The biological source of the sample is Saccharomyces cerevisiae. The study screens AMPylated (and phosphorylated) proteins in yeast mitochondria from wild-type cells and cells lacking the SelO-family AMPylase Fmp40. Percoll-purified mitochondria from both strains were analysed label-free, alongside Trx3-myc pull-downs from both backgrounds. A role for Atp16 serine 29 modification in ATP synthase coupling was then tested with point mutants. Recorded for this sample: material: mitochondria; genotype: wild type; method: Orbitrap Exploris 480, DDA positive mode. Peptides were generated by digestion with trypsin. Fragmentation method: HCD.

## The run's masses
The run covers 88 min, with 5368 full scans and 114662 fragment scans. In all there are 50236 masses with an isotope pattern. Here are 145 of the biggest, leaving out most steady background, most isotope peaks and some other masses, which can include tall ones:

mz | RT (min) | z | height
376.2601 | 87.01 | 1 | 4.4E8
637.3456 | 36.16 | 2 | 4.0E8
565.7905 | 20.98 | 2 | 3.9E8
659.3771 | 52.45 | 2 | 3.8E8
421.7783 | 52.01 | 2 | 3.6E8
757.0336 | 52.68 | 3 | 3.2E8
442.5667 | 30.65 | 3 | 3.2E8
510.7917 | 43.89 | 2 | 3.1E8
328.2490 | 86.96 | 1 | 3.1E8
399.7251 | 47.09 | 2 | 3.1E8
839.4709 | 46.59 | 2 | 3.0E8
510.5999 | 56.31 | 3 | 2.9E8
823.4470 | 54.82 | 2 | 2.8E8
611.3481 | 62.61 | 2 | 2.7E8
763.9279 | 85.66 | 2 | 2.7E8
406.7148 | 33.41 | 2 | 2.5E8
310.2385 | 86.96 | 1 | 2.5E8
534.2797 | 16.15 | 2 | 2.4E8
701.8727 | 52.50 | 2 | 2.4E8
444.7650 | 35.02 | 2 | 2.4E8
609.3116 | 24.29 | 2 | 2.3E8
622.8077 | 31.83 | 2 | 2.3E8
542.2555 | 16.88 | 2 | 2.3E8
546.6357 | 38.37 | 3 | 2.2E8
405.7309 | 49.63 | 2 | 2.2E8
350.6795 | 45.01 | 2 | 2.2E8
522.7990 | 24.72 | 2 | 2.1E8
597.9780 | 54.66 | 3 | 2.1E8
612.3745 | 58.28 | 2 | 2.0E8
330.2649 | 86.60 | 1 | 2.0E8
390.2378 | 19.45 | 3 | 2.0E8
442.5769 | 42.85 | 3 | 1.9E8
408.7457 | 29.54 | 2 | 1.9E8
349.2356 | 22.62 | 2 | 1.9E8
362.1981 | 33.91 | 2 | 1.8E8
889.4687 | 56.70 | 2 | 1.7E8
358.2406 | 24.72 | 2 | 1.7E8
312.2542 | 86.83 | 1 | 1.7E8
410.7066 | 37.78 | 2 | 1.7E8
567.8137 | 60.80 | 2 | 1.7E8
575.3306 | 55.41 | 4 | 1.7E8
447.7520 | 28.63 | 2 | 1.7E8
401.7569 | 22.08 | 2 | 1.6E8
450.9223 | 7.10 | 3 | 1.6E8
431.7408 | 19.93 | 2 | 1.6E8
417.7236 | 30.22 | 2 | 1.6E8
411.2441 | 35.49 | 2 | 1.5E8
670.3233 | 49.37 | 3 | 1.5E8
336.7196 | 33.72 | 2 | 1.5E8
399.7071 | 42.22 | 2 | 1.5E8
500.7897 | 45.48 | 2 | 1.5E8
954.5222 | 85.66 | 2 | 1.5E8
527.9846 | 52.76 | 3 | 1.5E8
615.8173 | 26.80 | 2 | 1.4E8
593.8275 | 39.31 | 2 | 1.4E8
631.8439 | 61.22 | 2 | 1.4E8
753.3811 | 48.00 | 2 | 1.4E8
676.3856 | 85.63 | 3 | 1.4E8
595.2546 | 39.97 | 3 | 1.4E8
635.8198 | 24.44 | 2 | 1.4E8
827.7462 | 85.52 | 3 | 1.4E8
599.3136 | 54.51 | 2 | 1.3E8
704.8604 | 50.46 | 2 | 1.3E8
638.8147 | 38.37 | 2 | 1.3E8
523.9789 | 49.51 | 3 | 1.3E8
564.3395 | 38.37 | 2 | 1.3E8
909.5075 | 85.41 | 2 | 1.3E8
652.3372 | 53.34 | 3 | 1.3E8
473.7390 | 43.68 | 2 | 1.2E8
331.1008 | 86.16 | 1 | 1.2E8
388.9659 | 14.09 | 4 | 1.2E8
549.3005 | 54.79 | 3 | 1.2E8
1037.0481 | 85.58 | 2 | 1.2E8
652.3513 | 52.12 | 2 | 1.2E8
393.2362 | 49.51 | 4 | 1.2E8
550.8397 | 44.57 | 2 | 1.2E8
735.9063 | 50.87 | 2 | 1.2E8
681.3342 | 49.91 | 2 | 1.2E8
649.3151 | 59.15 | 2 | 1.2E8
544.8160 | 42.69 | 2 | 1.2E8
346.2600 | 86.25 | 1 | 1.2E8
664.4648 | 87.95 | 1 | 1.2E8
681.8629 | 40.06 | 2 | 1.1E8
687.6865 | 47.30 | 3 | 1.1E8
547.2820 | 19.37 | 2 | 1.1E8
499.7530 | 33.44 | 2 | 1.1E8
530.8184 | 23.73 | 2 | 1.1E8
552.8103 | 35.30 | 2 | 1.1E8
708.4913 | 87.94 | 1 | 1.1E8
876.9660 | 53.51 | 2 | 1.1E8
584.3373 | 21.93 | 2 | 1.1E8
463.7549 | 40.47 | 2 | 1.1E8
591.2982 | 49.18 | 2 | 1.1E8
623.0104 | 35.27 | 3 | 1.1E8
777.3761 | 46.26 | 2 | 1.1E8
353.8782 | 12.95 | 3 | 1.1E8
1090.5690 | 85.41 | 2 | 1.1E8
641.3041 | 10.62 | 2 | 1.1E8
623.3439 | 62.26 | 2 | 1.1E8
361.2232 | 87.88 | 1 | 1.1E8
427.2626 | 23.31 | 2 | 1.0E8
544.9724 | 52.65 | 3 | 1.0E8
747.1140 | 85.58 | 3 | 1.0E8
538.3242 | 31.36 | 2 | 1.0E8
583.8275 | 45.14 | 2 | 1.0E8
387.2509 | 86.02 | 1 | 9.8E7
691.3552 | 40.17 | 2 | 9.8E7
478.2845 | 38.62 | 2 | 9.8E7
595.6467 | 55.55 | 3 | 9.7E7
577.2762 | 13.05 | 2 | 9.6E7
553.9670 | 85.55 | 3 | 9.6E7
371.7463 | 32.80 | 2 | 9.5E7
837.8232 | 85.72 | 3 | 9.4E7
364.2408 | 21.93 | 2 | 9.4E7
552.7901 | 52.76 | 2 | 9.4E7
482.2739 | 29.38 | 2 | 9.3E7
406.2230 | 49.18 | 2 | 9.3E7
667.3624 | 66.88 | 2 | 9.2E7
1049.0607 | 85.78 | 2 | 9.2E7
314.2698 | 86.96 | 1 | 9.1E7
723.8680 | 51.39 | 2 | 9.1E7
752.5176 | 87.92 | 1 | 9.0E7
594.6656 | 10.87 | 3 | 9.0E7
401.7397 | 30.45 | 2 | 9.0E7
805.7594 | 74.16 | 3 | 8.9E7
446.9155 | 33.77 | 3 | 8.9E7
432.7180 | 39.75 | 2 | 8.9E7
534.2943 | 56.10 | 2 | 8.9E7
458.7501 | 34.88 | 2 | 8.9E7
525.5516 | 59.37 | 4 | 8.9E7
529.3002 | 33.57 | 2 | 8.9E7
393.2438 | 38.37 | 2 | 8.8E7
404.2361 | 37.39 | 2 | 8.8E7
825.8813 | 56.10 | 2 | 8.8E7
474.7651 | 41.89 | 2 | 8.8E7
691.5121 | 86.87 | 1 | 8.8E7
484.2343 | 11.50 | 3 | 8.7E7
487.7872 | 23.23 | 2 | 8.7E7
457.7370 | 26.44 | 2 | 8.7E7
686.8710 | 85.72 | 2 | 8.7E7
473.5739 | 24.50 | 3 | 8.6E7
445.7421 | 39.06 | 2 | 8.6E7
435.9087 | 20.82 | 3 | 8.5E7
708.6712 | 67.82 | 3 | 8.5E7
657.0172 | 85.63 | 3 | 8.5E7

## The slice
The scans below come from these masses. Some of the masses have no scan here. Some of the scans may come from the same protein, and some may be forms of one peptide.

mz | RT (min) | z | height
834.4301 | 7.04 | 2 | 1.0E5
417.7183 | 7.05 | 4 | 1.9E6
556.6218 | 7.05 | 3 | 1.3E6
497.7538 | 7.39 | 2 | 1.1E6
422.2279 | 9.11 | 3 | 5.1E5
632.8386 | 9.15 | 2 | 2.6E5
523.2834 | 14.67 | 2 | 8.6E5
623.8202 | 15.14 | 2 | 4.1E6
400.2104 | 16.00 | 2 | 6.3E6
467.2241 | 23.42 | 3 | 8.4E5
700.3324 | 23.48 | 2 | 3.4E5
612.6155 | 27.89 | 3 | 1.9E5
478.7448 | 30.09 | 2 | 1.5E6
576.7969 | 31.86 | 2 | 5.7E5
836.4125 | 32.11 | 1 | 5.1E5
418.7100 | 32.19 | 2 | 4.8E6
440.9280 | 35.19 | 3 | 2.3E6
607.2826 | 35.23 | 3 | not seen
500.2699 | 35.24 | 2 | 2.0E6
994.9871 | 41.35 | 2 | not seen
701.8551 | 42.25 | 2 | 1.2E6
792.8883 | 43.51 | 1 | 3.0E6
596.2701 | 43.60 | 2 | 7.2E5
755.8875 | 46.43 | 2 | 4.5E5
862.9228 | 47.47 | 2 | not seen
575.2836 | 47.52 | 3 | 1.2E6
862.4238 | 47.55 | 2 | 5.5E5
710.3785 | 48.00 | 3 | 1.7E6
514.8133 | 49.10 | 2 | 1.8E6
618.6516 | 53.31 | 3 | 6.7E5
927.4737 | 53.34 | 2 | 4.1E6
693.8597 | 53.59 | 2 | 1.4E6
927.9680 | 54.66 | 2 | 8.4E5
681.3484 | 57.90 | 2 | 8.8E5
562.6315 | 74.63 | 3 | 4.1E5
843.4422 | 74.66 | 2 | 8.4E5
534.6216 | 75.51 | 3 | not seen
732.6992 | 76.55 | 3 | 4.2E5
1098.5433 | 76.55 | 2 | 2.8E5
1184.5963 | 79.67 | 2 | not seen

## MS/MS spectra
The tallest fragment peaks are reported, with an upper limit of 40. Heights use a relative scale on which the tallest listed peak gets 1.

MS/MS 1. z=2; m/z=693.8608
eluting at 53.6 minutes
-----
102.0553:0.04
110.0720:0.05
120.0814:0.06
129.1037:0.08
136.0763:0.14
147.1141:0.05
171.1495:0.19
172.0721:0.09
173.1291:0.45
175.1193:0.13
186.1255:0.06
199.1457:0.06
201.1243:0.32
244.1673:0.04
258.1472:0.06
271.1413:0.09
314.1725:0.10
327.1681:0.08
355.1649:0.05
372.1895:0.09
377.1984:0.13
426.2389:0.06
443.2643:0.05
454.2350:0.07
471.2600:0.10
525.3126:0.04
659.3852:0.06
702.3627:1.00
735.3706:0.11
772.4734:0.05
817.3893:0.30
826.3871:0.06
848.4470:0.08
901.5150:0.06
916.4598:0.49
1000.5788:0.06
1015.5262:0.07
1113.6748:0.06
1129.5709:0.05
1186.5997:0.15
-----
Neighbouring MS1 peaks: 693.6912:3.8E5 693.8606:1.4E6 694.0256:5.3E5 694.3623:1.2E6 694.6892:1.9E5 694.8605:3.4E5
Potential peptides:
#1 SLGNVVDPIDMAR	99%
Annotated peaks:
internal-VV-CO: 171.1495
internal-GN: 172.0721
a2: 173.1291
y1: 175.1193
internal-VV: 199.1457
b2: 201.1243
b3: 258.1472
internal-GNV: 271.1413
internal-VVD: 314.1725
b4-NH3: 355.1649
b4: 372.1895
y3: 377.1984
a5: 443.2643
b5-NH3: 454.2350
b5: 471.2600
y6: 702.3627
y7: 817.3893
y8: 916.4598
y9: 1015.5262
y10: 1129.5709
y11: 1186.5997

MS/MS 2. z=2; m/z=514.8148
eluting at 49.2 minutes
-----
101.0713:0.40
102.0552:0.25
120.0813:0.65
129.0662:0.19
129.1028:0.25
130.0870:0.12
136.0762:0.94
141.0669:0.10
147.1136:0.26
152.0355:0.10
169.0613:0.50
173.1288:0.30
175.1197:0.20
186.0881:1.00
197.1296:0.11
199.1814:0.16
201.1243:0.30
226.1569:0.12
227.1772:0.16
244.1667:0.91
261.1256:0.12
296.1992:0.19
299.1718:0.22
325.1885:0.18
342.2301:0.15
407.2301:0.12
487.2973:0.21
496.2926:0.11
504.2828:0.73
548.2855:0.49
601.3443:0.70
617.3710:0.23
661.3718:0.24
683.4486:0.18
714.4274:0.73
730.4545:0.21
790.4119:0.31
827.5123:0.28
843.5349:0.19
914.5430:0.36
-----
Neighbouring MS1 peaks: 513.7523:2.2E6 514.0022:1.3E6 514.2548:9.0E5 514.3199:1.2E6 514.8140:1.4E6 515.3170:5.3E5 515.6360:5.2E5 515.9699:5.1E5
Potential peptides:
#1 GQLLIPYPK	99%
Annotated peaks:
immonium Q: 101.0713
y1-H2O: 129.1028
y1-NH3: 130.0870
immonium Y: 136.0762
y1: 147.1136
b2-NH3: 169.0613
b2: 186.0881
internal-LL-CO: 199.1814
y2-H2O: 226.1569
internal-LL: 227.1772
y2: 244.1667
internal-PY: 261.1256
b3: 299.1718
y3: 407.2301
internal-LIPY: 487.2973
y4: 504.2828
y5: 617.3710
y6: 730.4545
y7: 843.5349

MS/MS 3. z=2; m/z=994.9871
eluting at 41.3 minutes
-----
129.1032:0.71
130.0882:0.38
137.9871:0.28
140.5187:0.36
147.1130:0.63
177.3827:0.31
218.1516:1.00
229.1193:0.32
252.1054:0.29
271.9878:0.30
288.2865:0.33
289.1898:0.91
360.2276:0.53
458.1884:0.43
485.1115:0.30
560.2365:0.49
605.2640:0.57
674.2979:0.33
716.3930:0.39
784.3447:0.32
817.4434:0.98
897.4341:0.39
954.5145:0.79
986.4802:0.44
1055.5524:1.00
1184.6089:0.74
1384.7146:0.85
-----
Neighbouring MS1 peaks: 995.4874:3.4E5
Potential peptides:
#1 LDDNFSLETHTDIQAAAK	99%
Annotated peaks:
y1-H2O: 129.1032
y1-NH3: 130.0882
y1: 147.1130
y2: 218.1516
b2: 229.1193
y3: 289.1898
y4: 360.2276
b4: 458.1884
b5: 605.2640
y7: 716.3930
y8: 817.4434
y9: 954.5145
precursor-NH3^2+: 986.4802
y10: 1055.5524
y11: 1184.6089
y13: 1384.7146

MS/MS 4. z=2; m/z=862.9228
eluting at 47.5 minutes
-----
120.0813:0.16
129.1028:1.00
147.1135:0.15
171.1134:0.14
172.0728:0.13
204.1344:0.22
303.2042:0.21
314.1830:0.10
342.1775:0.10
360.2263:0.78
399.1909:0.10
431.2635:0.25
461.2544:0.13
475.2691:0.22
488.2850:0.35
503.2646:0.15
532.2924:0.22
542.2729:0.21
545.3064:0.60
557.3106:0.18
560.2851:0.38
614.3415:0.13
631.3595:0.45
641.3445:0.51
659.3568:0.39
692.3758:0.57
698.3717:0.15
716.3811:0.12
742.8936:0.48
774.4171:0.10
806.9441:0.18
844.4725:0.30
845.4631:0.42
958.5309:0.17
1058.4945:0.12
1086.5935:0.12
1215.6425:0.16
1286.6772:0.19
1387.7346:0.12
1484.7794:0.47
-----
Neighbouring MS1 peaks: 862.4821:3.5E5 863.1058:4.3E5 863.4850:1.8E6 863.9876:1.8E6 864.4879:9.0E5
Potential peptides:
#1 GNLSFFTTGTDEHGLK picked at isotope +1	30%
Annotated peaks:
immonium F: 120.0813
y1-H2O: 129.1028
y1: 147.1135
b2: 172.0728
y10: 1058.4945

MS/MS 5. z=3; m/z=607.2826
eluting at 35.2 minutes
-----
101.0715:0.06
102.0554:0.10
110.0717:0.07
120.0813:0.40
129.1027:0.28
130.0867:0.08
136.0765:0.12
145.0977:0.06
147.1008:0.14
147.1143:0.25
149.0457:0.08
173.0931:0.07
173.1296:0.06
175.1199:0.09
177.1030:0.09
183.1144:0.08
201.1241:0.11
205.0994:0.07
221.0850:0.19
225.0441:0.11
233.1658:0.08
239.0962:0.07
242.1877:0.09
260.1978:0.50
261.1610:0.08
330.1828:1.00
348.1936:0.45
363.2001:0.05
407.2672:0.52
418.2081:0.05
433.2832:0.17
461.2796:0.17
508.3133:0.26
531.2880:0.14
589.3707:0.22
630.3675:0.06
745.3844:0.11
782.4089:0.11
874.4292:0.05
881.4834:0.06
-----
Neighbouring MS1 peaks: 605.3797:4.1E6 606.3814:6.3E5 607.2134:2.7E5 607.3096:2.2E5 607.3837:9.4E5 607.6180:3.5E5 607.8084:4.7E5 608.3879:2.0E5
Potential peptides:
#1 YSHMGIQEEDVLNER	90%
Annotated peaks:
immonium Q: 101.0715
immonium E: 102.0554
immonium H: 110.0717
immonium Y: 136.0765
y1: 175.1199
y3: 418.2081
y4: 531.2880
y5: 630.3675
y6: 745.3844
y7: 874.4292

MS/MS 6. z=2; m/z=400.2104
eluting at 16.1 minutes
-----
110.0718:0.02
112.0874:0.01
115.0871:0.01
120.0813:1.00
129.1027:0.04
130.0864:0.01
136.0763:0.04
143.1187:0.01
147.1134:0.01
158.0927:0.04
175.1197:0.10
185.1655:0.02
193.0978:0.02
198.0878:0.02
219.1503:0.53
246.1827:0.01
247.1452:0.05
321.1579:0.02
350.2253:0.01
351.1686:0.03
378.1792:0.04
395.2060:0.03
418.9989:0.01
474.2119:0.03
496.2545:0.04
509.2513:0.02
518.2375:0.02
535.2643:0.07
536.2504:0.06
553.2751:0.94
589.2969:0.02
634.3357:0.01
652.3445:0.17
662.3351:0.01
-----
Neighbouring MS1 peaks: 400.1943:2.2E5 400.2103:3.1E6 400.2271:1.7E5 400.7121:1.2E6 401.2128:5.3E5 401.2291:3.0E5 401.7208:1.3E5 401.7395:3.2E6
Potential peptides:
#1 FVGTGYR	99%
Annotated peaks:
immonium R-NH3: 112.0874
immonium F: 120.0813
immonium Y: 136.0763
y1-NH3: 158.0927
y1: 175.1197
a2: 219.1503
b2: 247.1452
y2-NH3: 321.1579
y3-NH3: 378.1792
y3: 395.2060
y4: 496.2545
y5-H2O: 535.2643
y5-NH3: 536.2504
y5: 553.2751
y6-H2O: 634.3357
y6: 652.3445

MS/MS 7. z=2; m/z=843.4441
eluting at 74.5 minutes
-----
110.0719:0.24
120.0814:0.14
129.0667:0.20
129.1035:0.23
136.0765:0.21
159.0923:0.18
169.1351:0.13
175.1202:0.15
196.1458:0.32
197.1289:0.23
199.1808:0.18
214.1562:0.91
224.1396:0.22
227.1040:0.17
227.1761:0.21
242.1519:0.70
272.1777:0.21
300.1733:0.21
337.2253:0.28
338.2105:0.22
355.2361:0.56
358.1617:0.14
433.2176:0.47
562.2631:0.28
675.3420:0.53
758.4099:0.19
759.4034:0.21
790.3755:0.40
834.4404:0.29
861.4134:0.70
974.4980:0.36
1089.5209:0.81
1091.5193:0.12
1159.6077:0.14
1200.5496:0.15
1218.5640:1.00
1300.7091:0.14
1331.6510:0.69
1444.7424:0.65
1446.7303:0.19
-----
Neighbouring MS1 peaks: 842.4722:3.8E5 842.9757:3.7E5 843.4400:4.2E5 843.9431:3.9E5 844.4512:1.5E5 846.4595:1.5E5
Potential peptides:
#1 QILLEDLADIEGNSR	99%
Annotated peaks:
y1: 175.1202
internal-IL-CO: 199.1808
a2: 214.1562
b2-H2O: 224.1396
internal-IL: 227.1761
b2: 242.1519
b3-H2O: 337.2253
b3-NH3: 338.2105
b3: 355.2361
internal-LED: 358.1617
y4: 433.2176
y5: 562.2631
y6: 675.3420
y7: 790.3755
precursor-H2O^2+: 834.4404
y8: 861.4134
y9: 974.4980
y10: 1089.5209
y11-H2O: 1200.5496
y11: 1218.5640
y12: 1331.6510
y13: 1444.7424

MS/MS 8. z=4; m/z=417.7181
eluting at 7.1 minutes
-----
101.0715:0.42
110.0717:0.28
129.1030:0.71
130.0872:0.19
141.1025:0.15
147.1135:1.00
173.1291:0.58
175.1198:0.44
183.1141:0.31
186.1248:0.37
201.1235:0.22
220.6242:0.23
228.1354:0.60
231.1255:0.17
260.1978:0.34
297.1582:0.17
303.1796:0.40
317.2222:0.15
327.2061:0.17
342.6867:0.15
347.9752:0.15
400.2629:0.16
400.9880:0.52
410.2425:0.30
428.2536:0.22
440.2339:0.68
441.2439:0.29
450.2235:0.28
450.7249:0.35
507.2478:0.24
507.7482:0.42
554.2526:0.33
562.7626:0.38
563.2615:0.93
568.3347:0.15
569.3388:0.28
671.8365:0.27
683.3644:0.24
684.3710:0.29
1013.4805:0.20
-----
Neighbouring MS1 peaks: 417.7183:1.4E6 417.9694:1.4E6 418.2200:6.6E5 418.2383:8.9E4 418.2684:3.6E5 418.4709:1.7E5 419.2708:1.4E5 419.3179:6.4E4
Potential peptides:
#1 INVTVQNSEDKHQR	99%
Annotated peaks:
immonium Q: 101.0715
immonium H: 110.0717
y1: 175.1198
y3^2+: 220.6242
b2: 228.1354
y2: 303.1796
b3: 327.2061
b4-H2O: 410.2425
b4: 428.2536
y3: 440.2339
y7^2+: 450.2235
y8^2+: 507.2478
y9-NH3^2+: 562.7626
y4: 568.3347
y5: 683.3644
y8: 1013.4805

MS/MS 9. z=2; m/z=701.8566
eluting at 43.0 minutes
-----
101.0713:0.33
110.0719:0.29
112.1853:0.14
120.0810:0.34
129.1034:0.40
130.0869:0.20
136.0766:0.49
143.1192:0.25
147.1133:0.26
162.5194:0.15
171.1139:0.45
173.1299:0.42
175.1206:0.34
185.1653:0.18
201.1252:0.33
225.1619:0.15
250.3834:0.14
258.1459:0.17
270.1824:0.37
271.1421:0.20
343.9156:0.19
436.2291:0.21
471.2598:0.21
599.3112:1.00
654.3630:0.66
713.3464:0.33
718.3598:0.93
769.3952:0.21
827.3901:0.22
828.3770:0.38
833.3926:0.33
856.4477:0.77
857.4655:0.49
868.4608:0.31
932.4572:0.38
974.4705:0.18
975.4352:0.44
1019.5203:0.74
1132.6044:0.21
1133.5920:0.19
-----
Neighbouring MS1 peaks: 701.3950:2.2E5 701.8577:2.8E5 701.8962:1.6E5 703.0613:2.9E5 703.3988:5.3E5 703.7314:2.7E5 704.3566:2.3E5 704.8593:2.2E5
Relative to scan 1, the neutral mass is about 15.99 Da heavier. The peaks in common include that scan's b2, b3, b5 and y1. Shifted by that mass: that scan's y6 to 718.3598, y7 to 833.3926, y8 to 932.4572.
Potential peptides:
#1 SLGNVVDPIDM[Oxidation]AR	99%
Annotated peaks:
a2: 173.1299
y1: 175.1206
b2: 201.1252
b3: 258.1459
internal-GNV: 271.1421
b5: 471.2598
y6-CH4SO: 654.3630
y6: 718.3598
y7-CH4SO: 769.3952
y7: 833.3926
y8-CH4SO: 868.4608
y8: 932.4572

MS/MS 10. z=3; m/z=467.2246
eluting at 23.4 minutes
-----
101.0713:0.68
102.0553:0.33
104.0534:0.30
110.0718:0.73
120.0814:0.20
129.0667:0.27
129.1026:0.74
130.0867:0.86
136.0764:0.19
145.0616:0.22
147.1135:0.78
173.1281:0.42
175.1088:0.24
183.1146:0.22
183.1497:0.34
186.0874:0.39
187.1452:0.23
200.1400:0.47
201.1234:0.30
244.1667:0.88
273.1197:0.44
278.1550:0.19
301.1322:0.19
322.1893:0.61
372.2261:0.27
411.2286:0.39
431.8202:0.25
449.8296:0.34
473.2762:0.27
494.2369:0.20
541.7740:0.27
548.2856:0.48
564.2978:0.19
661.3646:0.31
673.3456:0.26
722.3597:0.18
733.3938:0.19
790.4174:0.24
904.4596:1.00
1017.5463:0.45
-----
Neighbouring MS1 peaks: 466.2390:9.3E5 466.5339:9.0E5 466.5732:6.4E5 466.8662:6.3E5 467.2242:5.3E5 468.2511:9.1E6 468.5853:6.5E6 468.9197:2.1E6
Potential peptides:
#1 TTDPDHIENVMK	90%
Annotated peaks:
immonium E: 102.0553
immonium M: 104.0534
immonium H: 110.0718
y1-H2O: 129.1026
y1-NH3: 130.0867
y1: 147.1135
a2: 175.1088
y2: 278.1550
internal-HIEN: 494.2369
y9^2+: 541.7740
y6: 733.3938

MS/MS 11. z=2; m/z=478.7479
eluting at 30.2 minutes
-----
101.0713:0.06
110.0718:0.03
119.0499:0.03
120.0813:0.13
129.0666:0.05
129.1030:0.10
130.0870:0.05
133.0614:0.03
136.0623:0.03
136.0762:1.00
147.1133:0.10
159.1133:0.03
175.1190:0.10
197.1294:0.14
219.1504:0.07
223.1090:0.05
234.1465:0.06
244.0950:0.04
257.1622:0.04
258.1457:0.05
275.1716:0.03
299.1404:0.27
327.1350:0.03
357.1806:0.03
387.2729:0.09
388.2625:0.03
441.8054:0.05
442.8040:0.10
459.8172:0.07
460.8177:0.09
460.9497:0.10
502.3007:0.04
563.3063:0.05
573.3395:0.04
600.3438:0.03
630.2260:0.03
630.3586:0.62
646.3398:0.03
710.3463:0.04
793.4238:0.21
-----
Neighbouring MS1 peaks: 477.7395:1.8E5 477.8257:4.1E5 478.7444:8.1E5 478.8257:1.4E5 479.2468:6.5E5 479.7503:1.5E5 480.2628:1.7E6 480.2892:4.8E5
Potential peptides:
#1 YYGADIVR	99%
Annotated peaks:
internal-GA-CO: 101.0713
internal-GA: 129.0666
immonium Y: 136.0762
y1: 175.1190
internal-GAD: 244.0950
y2-NH3: 257.1622
a2: 299.1404
b2: 327.1350
internal-GADI: 357.1806
y3: 387.2729
y4: 502.3007
y5: 573.3395
y6: 630.3586
y7: 793.4238

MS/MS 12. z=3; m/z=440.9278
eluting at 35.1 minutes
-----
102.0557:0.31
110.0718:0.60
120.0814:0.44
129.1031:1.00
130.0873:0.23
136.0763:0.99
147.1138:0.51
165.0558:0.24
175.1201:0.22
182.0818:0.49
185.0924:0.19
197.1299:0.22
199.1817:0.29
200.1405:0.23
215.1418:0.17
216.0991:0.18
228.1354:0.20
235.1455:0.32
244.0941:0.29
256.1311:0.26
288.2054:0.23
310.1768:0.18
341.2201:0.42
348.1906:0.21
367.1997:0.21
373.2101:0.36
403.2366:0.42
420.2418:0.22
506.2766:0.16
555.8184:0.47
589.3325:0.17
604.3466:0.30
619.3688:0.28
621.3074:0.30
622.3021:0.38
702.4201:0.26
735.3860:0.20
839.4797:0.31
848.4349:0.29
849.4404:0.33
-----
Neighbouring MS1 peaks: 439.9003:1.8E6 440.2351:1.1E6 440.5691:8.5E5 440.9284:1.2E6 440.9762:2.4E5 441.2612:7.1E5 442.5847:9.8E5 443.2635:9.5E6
Potential peptides:
#1 IPSAIHLQISNK	99%
Annotated peaks:
immonium H: 110.0718
y1-H2O: 129.1031
y1-NH3: 130.0873
y1: 147.1138
internal-PSA: 256.1311
y3: 348.1906
y11^3+: 403.2366
y7^2+: 420.2418
internal-PSAIH: 506.2766
y10^2+: 555.8184
y5: 589.3325
y11^2+: 604.3466
b6: 619.3688
y6: 702.4201
y7: 839.4797

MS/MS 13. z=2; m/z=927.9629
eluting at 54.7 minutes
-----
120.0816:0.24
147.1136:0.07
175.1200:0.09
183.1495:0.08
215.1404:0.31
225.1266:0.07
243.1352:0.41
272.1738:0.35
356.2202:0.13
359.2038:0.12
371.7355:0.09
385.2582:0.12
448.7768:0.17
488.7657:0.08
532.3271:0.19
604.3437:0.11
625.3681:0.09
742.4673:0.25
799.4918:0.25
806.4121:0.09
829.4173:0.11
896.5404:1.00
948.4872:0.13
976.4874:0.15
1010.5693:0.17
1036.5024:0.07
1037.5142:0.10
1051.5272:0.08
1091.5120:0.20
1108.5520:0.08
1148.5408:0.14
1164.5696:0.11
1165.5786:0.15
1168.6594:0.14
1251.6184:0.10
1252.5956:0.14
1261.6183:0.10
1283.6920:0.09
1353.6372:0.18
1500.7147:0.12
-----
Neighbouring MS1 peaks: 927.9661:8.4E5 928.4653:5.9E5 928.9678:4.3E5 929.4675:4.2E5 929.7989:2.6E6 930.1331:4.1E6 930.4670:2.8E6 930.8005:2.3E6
Potential peptides:
#1 EIIFTSGATESN[Deamidated]NMVLK	55%
#2 EIIFTSGATESNN[Deamidated]MVLK	30%
Annotated peaks for the leading candidate:
immonium F: 120.0816
y1: 147.1136
a2: 215.1404
b2-H2O: 225.1266
b2: 243.1352
b3: 356.2202
b5: 604.3437
y7: 806.4121
y9: 1036.5024
y11: 1164.5696
y11 isotope: 1165.5786

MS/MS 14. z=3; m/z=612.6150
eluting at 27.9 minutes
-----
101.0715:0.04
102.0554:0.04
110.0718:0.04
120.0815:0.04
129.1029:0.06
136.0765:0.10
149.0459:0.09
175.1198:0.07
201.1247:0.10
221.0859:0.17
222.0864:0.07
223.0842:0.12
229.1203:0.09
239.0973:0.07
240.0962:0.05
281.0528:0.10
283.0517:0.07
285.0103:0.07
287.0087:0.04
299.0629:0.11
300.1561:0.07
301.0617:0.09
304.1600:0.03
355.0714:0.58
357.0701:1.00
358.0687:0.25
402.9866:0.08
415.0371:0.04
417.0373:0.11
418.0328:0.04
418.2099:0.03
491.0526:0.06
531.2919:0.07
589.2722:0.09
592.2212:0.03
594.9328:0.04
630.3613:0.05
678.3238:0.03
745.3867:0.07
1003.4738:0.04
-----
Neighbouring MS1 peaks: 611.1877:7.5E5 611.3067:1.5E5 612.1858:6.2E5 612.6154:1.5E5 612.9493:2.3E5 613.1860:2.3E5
Compared with scan 5, this peptide measures about 16.00 Da heavier. Shared peaks include that scan's y1, y3, y4, y5 and y6.
Potential peptides:
#1 YSHM[Oxidation]GIQEEDVLNER	90%
Annotated peaks:
immonium Q: 101.0715
immonium E: 102.0554
immonium H: 110.0718
immonium Y: 136.0765
y1: 175.1198
y2: 304.1600
y3: 418.2099
y4: 531.2919
b5: 592.2212
y5: 630.3613
y6: 745.3867
y8: 1003.4738

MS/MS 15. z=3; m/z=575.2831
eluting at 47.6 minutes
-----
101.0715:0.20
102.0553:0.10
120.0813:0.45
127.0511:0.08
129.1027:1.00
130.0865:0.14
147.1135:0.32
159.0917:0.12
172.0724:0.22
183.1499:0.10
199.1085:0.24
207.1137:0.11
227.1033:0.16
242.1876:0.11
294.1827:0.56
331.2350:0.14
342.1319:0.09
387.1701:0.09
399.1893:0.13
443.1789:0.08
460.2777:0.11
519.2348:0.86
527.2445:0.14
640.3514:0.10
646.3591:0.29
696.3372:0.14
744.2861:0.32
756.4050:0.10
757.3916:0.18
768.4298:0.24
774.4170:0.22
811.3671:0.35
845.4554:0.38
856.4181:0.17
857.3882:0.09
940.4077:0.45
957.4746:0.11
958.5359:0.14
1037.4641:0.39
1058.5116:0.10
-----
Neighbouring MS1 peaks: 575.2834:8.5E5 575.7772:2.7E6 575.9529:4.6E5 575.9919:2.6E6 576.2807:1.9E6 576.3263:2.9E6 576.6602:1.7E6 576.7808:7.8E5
Potential peptides:
#1 GNLSFFTTGTDEHGLK	90%
Annotated peaks:
immonium E: 102.0553
immonium F: 120.0813
y1-H2O: 129.1027
y1-NH3: 130.0865
y1: 147.1135
b2: 172.0724
y8: 856.4181
y9: 957.4746
y10: 1058.5116
Further peaks fit a co-eluting peptide: IKPTAEQLAQWEALK (3+), giving b2 242.1876, y3 331.2350, y4 460.2777, y5 646.3591, b7 768.4298, y6 774.4170, y7 845.4554, y8 958.5359

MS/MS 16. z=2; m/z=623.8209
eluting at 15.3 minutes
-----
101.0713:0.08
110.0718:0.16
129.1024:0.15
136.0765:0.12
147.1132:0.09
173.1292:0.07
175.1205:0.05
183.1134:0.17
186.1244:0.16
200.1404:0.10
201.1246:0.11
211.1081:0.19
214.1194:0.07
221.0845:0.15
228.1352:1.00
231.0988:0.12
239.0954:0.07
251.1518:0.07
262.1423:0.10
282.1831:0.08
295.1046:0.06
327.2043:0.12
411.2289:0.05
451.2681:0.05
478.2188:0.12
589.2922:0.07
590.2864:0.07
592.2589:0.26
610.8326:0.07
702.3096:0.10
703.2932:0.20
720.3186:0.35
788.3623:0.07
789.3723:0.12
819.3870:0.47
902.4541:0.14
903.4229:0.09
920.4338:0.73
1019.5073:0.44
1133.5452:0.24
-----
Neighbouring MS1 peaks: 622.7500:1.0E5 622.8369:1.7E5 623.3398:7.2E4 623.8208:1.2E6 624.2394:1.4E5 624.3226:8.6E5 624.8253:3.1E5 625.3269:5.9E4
Against scan 8, the neutral mass is about 421.22 Da lighter. Shared peaks include scan 8's b2 and b3. Shifted by that mass: that scan's y4 to 147.1132 (y1 here), y5 to 262.1423 (y2 here), y8 to 592.2589 (y5 here).
Potential peptides:
#1 INVTVQNSEDK	99%
Annotated peaks:
immonium Q: 101.0713
y1-H2O: 129.1024
y1: 147.1132
internal-VT-CO: 173.1292
internal-VT-H2O: 183.1134
internal-NV-CO: 186.1244
a2: 200.1404
internal-VT: 201.1246
b2-NH3: 211.1081
internal-NV: 214.1194
b2: 228.1352
y2: 262.1423
b3: 327.2043
b4-NH3: 411.2289
y4: 478.2188
y5: 592.2589
y6-H2O: 702.3096
y6-NH3: 703.2932
y6: 720.3186
y7: 819.3870
y8: 920.4338
y9: 1019.5073
y10: 1133.5452

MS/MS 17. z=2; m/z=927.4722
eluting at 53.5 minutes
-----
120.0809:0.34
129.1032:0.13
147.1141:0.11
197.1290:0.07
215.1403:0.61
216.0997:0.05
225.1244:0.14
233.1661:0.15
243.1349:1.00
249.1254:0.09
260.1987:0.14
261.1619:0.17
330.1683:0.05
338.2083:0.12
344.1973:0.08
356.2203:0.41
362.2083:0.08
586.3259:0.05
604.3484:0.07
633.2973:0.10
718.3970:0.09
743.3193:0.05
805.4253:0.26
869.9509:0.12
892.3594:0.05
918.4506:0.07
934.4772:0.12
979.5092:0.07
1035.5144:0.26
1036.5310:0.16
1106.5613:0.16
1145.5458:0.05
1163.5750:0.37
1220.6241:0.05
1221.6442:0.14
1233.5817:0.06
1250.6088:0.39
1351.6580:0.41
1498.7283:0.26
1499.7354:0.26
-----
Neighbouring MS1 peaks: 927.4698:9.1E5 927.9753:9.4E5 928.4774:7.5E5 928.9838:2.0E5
Potential peptides:
#1 EIIFTSGATESNNMVLK	99%
Annotated peaks:
immonium F: 120.0809
y1-H2O: 129.1032
y1: 147.1141
a2: 215.1403
internal-SGA: 216.0997
b2-H2O: 225.1244
internal-IF-CO: 233.1661
b2: 243.1349
internal-FT: 249.1254
y2: 260.1987
internal-IF: 261.1619
b3-H2O: 338.2083
internal-IFT-H2O: 344.1973
b3: 356.2203
internal-IFT: 362.2083
b5-H2O: 586.3259
y5: 604.3484
y6: 718.3970
y7: 805.4253
precursor-H2O^2+: 918.4506
y8: 934.4772
y9: 1035.5144
y10: 1106.5613
y11-H2O: 1145.5458
y11: 1163.5750
b12-NH3: 1233.5817
b12: 1250.6088
y13: 1351.6580
y14: 1498.7283
y14 isotope: 1499.7354

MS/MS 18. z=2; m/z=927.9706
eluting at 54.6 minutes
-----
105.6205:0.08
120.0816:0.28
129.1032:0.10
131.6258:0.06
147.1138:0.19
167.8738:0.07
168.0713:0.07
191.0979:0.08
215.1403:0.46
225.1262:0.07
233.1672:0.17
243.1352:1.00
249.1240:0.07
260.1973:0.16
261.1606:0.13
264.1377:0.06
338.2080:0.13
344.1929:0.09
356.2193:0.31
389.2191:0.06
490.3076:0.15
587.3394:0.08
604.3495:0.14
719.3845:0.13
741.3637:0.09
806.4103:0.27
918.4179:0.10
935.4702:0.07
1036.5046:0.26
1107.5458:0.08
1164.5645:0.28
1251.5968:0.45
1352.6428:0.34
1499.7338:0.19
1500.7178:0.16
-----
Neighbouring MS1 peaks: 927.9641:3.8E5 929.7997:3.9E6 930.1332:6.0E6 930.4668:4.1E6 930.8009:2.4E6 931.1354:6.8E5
Against scan 17, the neutral mass is about 1.00 Da heavier. Recurring here: that scan's b2, b3, y1, y2 and y5. Moved by the same mass: that scan's b12 to 1251.5968, y6 to 719.3845, y7 to 806.4103, y8 to 935.4702, y9 to 1036.5046.
Potential peptides:
#1 EIIFTSGATESN[Deamidated]NMVLK	80%
#2 EIIFTSGATESNN[Deamidated]MVLK	15%
Annotated peaks for the leading candidate:
immonium F: 120.0816
y1-H2O: 129.1032
y1: 147.1138
a2: 215.1403
b2-H2O: 225.1262
internal-IF-CO: 233.1672
b2: 243.1352
internal-FT: 249.1240
y2: 260.1973
internal-IF: 261.1606
b3-H2O: 338.2080
b3: 356.2193
y4: 490.3076
y5: 604.3495
y6: 719.3845
y14-H2O^2+: 741.3637
y7: 806.4103
y8-NH3: 918.4179
y8: 935.4702
y9: 1036.5046
y10: 1107.5458
y11: 1164.5645
b12: 1251.5968
y13: 1352.6428
y14: 1499.7338

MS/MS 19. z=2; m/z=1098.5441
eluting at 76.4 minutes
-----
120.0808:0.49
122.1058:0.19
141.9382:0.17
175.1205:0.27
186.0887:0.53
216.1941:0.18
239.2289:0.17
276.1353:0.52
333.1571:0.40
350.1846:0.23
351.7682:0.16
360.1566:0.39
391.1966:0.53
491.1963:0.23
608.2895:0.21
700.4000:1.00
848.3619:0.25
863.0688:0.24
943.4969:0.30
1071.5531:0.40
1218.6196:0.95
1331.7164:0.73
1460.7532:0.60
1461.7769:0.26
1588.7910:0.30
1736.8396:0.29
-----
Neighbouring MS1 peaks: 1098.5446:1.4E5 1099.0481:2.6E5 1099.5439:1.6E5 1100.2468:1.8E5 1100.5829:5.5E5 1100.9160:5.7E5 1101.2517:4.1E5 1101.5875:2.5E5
Potential peptides:
#1 ANFQFQEIFQNEPIVSER	99%
Annotated peaks:
immonium F: 120.0808
y1: 175.1205
b2: 186.0887
internal-FQ: 276.1353
b3: 333.1571
y3: 391.1966
b5: 608.2895
y6: 700.4000
b7-NH3: 848.3619
y8: 943.4969
y9: 1071.5531
y10: 1218.6196
y11: 1331.7164
y12: 1460.7532
y13: 1588.7910

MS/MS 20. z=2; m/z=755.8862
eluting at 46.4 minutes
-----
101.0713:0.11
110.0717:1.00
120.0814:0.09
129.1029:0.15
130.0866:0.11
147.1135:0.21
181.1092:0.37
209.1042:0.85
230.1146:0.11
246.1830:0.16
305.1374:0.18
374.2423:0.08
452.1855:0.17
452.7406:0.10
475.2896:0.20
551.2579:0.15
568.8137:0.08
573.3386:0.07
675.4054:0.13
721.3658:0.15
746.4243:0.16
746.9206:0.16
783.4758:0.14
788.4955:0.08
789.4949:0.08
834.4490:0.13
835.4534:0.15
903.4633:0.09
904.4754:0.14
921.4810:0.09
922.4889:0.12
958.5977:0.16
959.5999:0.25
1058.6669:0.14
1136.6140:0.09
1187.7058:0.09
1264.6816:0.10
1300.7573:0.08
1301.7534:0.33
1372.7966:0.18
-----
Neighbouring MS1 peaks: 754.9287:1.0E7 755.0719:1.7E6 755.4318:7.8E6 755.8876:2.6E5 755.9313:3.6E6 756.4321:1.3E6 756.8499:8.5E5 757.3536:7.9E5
Potential peptides:
#1 MNSSTESIIGTTLR picked at isotope +1	60%
Annotated peaks:
y12: 1264.6816

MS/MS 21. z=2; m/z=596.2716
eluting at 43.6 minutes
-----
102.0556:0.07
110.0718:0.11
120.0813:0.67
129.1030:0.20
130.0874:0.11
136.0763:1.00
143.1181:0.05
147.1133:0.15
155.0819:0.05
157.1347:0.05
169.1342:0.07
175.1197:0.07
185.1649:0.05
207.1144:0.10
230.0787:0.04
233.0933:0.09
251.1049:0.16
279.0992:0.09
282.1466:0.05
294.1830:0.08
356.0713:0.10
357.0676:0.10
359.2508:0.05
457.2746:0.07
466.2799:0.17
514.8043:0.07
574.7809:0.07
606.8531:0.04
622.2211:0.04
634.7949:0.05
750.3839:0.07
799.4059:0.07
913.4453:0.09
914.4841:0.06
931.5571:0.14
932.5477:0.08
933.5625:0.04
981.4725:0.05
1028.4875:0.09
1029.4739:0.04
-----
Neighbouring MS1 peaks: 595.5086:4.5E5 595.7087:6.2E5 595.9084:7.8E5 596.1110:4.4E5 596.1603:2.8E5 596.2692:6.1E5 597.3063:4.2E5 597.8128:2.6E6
Potential peptides:
#1 YDYNDNIFK	99%
Annotated peaks:
immonium F: 120.0813
y1-H2O: 129.1030
y1-NH3: 130.0874
immonium Y: 136.0763
y1: 147.1133
internal-ND: 230.0787
a2: 251.1049
b2: 279.0992
y2: 294.1830
y6: 750.3839
y7: 913.4453

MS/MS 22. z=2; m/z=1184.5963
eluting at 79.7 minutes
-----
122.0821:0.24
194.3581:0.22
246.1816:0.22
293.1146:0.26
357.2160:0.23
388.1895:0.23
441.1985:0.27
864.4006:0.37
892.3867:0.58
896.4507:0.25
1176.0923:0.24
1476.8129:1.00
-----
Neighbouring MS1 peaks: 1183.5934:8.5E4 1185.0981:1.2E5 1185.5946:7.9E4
Potential peptides:
#1 EYLSDFHPSILGLTGTFDEVK	60%
Annotated peaks:
y2: 246.1816
b2: 293.1146
y3-H2O: 357.2160
b3-H2O: 388.1895
b7: 892.3867
y8: 896.4507
precursor-NH3^2+: 1176.0923
y14: 1476.8129

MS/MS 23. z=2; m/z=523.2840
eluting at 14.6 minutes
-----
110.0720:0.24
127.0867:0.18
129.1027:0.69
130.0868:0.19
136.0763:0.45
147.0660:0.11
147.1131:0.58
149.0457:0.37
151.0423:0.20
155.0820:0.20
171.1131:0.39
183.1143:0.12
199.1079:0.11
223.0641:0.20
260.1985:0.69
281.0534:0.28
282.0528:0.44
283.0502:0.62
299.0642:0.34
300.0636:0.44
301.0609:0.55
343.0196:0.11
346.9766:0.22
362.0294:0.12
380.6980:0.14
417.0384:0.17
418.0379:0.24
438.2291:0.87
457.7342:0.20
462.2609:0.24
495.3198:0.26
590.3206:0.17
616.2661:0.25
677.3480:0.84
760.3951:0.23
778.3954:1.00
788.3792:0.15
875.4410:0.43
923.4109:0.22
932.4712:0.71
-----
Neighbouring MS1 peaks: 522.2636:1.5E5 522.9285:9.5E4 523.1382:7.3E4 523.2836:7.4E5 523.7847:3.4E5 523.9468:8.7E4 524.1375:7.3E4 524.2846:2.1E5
Potential peptides:
#1 LGPTSQSDLK	99%
Annotated peaks:
internal-GP-CO: 127.0867
y1-H2O: 129.1027
y1-NH3: 130.0868
y1: 147.1131
internal-GP: 155.0820
b2: 171.1131
internal-PT: 199.1079
y2: 260.1985
y7-H2O^2+: 380.6980
y8^2+: 438.2291
y9-H2O^2+: 457.7342
y4: 462.2609
y5: 590.3206
y6: 677.3480
y7: 778.3954
y8: 875.4410
y9: 932.4712

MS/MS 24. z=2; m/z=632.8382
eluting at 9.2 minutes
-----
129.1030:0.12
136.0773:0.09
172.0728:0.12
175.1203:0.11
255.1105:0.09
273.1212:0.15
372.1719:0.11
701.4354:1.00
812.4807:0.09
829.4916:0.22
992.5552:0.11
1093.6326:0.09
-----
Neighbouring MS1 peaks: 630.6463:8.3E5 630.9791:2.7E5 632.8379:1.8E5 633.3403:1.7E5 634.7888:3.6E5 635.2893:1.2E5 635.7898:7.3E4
Potential peptides:
#1 GNTYQPSTLKR	99%
Annotated peaks:
immonium Y: 136.0773
b2: 172.0728
y1: 175.1203
b3-H2O: 255.1105
b3: 273.1212
y6: 701.4354
y7: 829.4916
y8: 992.5552

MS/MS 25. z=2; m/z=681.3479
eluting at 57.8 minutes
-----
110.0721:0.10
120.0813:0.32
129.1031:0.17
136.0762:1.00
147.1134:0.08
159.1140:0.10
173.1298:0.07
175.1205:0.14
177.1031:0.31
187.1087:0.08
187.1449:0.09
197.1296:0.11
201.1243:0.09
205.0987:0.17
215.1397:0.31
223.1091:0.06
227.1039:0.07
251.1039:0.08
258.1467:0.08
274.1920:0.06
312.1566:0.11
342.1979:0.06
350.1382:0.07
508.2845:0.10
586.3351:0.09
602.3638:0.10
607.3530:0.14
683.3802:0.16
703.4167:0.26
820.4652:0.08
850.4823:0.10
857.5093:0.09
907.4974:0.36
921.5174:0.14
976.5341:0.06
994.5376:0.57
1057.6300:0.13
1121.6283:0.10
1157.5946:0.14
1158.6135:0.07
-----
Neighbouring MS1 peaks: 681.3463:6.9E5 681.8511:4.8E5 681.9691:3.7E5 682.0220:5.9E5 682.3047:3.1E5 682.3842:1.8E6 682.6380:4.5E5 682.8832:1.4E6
Potential peptides:
#1 GFYSGFTTNLVR	99%
Annotated peaks:
immonium F: 120.0813
immonium Y: 136.0762
y1: 175.1205
a2: 177.1031
b2: 205.0987
internal-YS-CO: 223.1091
internal-YS: 251.1039
y2: 274.1920
y5: 602.3638
y6: 703.4167
y7: 850.4823
y8: 907.4974
y9-H2O: 976.5341
y9: 994.5376
y10: 1157.5946

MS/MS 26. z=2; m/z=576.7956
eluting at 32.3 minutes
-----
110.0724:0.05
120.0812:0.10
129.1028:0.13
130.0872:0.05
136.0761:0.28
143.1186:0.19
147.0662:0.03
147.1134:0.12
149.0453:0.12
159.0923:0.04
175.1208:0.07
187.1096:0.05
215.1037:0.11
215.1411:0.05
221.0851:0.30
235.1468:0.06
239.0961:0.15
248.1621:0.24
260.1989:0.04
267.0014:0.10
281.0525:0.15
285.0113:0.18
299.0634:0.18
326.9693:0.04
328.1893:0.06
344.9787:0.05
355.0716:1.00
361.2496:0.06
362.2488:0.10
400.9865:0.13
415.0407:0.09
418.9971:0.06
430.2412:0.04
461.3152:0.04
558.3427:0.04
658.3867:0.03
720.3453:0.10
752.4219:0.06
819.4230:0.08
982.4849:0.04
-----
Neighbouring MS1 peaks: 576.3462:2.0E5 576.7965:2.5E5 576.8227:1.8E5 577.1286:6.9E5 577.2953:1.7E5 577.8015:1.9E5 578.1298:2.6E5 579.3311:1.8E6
Potential peptides:
#1 GIYVN[Deamidated]DETIK	90%
Annotated peaks:
y1-H2O: 129.1028
y1-NH3: 130.0872
immonium Y: 136.0761
a2: 143.1186
y1: 147.1134
y2: 260.1989
y3: 361.2496
y6: 720.3453
y7: 819.4230
y8: 982.4849

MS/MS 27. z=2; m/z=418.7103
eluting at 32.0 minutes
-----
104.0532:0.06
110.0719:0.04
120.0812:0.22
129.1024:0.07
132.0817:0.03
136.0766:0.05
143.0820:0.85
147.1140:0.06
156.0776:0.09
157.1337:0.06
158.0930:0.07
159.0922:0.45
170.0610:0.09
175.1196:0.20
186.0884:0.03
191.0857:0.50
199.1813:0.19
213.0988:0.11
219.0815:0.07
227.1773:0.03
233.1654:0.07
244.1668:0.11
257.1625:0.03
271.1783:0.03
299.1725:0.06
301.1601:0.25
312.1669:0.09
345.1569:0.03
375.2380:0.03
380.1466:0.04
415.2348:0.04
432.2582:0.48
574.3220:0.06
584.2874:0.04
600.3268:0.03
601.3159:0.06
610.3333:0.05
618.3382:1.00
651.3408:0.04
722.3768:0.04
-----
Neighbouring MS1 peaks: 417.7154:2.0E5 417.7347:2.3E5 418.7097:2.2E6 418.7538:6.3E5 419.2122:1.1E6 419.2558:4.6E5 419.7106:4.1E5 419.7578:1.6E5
Potential peptides:
#1 SMWGTVR	99%
Annotated peaks:
immonium M: 104.0532
y1-NH3: 158.0930
immonium W: 159.0922
y1: 175.1196
a2: 191.0857
b2: 219.0815
y2-NH3: 257.1625
y5-NH3^2+: 301.1601
internal-WGT: 345.1569
y3: 375.2380
y4-NH3: 415.2348
y4: 432.2582
y5-H2O: 600.3268
y5-NH3: 601.3159
y5: 618.3382

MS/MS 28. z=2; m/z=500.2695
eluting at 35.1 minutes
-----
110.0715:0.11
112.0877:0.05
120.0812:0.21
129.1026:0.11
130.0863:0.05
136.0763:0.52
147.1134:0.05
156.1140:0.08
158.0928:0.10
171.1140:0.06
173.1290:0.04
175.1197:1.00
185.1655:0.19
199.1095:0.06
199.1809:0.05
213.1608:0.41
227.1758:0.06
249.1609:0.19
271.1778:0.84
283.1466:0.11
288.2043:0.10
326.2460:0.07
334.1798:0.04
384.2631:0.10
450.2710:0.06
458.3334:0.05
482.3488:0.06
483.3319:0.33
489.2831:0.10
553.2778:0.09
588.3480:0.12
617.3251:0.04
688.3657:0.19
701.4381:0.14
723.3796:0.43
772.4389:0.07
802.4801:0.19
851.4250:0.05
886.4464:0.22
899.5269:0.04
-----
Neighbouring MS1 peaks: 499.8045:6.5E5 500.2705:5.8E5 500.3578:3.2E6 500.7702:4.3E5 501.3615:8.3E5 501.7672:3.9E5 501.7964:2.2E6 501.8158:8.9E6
Potential peptides:
#1 IYGINYTR	99%
Annotated peaks:
immonium R-NH3: 112.0877
immonium Y: 136.0763
y1-NH3: 158.0928
y1: 175.1197
a2: 249.1609
b3: 334.1798
y4: 553.2778
y6: 723.3796
y7: 886.4464
Further peaks fit a co-eluting peptide: VPTLVINSR (2+), giving y4 489.2831, y5 588.3480, y6 701.4381, y7 802.4801

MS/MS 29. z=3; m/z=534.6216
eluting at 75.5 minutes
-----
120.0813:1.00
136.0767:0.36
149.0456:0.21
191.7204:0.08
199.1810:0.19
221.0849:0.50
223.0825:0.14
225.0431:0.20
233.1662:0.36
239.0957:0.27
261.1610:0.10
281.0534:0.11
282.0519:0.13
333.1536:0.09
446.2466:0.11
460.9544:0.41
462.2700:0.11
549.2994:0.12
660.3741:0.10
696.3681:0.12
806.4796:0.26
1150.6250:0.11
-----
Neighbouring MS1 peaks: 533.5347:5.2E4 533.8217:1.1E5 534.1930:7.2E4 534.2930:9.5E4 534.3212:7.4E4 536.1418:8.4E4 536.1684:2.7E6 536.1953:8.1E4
Potential peptides:
#1 LLNDLTYAFSSSLR picked at isotope +2	60%
Annotated peaks:
immonium F: 120.0813
immonium Y: 136.0767
a2: 199.1810
y4: 462.2700
y5: 549.2994
y6: 696.3681

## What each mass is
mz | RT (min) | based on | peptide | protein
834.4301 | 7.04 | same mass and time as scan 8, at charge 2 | INVTVQNSEDKHQR | MRPL6
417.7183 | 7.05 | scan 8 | INVTVQNSEDKHQR | MRPL6
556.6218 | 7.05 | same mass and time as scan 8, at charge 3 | INVTVQNSEDKHQR | MRPL6
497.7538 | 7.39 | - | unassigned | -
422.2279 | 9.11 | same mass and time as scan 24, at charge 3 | GNTYQPSTLKR | YDR115W
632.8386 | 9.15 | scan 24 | GNTYQPSTLKR | YDR115W
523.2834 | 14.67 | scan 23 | LGPTSQSDLK | MRX1
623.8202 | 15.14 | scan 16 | INVTVQNSEDK | MRPL6
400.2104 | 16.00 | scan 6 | FVGTGYR | MRPL6
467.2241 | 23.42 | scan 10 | TTDPDHIENVMK | MSM1
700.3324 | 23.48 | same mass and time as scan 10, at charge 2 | TTDPDHIENVMK | MSM1
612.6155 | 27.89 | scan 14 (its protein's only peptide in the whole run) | YSHM[Oxidation]GIQEEDVLNER | APP1 (rests on one peptide)
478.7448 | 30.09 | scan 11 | YYGADIVR | MSM1
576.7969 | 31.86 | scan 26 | GIYVN[Deamidated]DETIK | MRPL6
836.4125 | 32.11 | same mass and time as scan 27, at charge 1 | SMWGTVR | MRPL6
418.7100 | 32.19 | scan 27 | SMWGTVR | MRPL6
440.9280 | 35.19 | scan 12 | IPSAIHLQISNK | MDM10
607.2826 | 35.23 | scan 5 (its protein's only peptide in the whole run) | YSHMGIQEEDVLNER | APP1 (rests on one peptide)
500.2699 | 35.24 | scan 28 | IYGINYTR | MSM1
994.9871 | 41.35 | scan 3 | LDDNFSLETHTDIQAAAK | NFS1
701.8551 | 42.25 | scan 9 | SLGNVVDPIDM[Oxidation]AR | MSM1
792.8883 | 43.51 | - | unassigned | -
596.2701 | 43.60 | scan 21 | YDYNDNIFK | PET494
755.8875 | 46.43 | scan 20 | MNSSTESIIGTTLR picked at isotope +1 (uncertain) | YIA6, if the peptide is right
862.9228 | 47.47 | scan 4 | GNLSFFTTGTDEHGLK picked at isotope +1 (only a guess) | MSM1, if the peptide is right
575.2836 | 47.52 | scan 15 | GNLSFFTTGTDEHGLK | MSM1
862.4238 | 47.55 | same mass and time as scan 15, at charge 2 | GNLSFFTTGTDEHGLK | MSM1
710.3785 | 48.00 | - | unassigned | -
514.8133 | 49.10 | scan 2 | GQLLIPYPK | MSM1
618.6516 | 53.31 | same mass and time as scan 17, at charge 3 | EIIFTSGATESNNMVLK | NFS1
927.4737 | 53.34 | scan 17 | EIIFTSGATESNNMVLK | NFS1
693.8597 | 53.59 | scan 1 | SLGNVVDPIDMAR | MSM1
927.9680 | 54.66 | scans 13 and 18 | EIIFTSGATESN[Deamidated]NMVLK (site uncertain) | NFS1
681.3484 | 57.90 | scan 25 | GFYSGFTTNLVR | YIA6
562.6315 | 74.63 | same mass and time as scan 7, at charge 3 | QILLEDLADIEGNSR | MRX1
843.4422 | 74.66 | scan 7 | QILLEDLADIEGNSR | MRX1
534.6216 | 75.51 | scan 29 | LLNDLTYAFSSSLR picked at isotope +2 (uncertain) | MDM10, if the peptide is right
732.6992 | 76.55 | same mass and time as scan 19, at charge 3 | ANFQFQEIFQNEPIVSER | MSM1
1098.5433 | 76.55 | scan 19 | ANFQFQEIFQNEPIVSER | MSM1
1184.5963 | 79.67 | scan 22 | EYLSDFHPSILGLTGTFDEVK (uncertain) | SCO1, if the peptide is right

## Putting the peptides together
- Scans 1, 2, 9, 10, 11, 15, 19 and 28: 7 peptides of Methionine--tRNA ligase, mitochondrial (MSM1, P22438). These scans cover residues 50-65, 95-102, 106-117, 284-292, 345-365 and 421-438 of its 575 residues. Scan 4 may belong here too.
- Scans 3, 13, 17 and 18: 2 peptides of Cysteine desulfurase, mitochondrial (NFS1, P25374). These scans cover residues 43-60 and 161-177 of its 497 residues.
- Scans 6, 8, 16, 26 and 27: 5 peptides of Large ribosomal subunit protein uL6m (MRPL6, P32904). These scans cover residues 84-104, 124-130 and 198-207 of its 214 residues.
- Scans 7 and 23: 2 peptides of MIOREX complex component 1 (MRX1, P40050). These scans cover residues 133-142 and 643-657 of its 688 residues.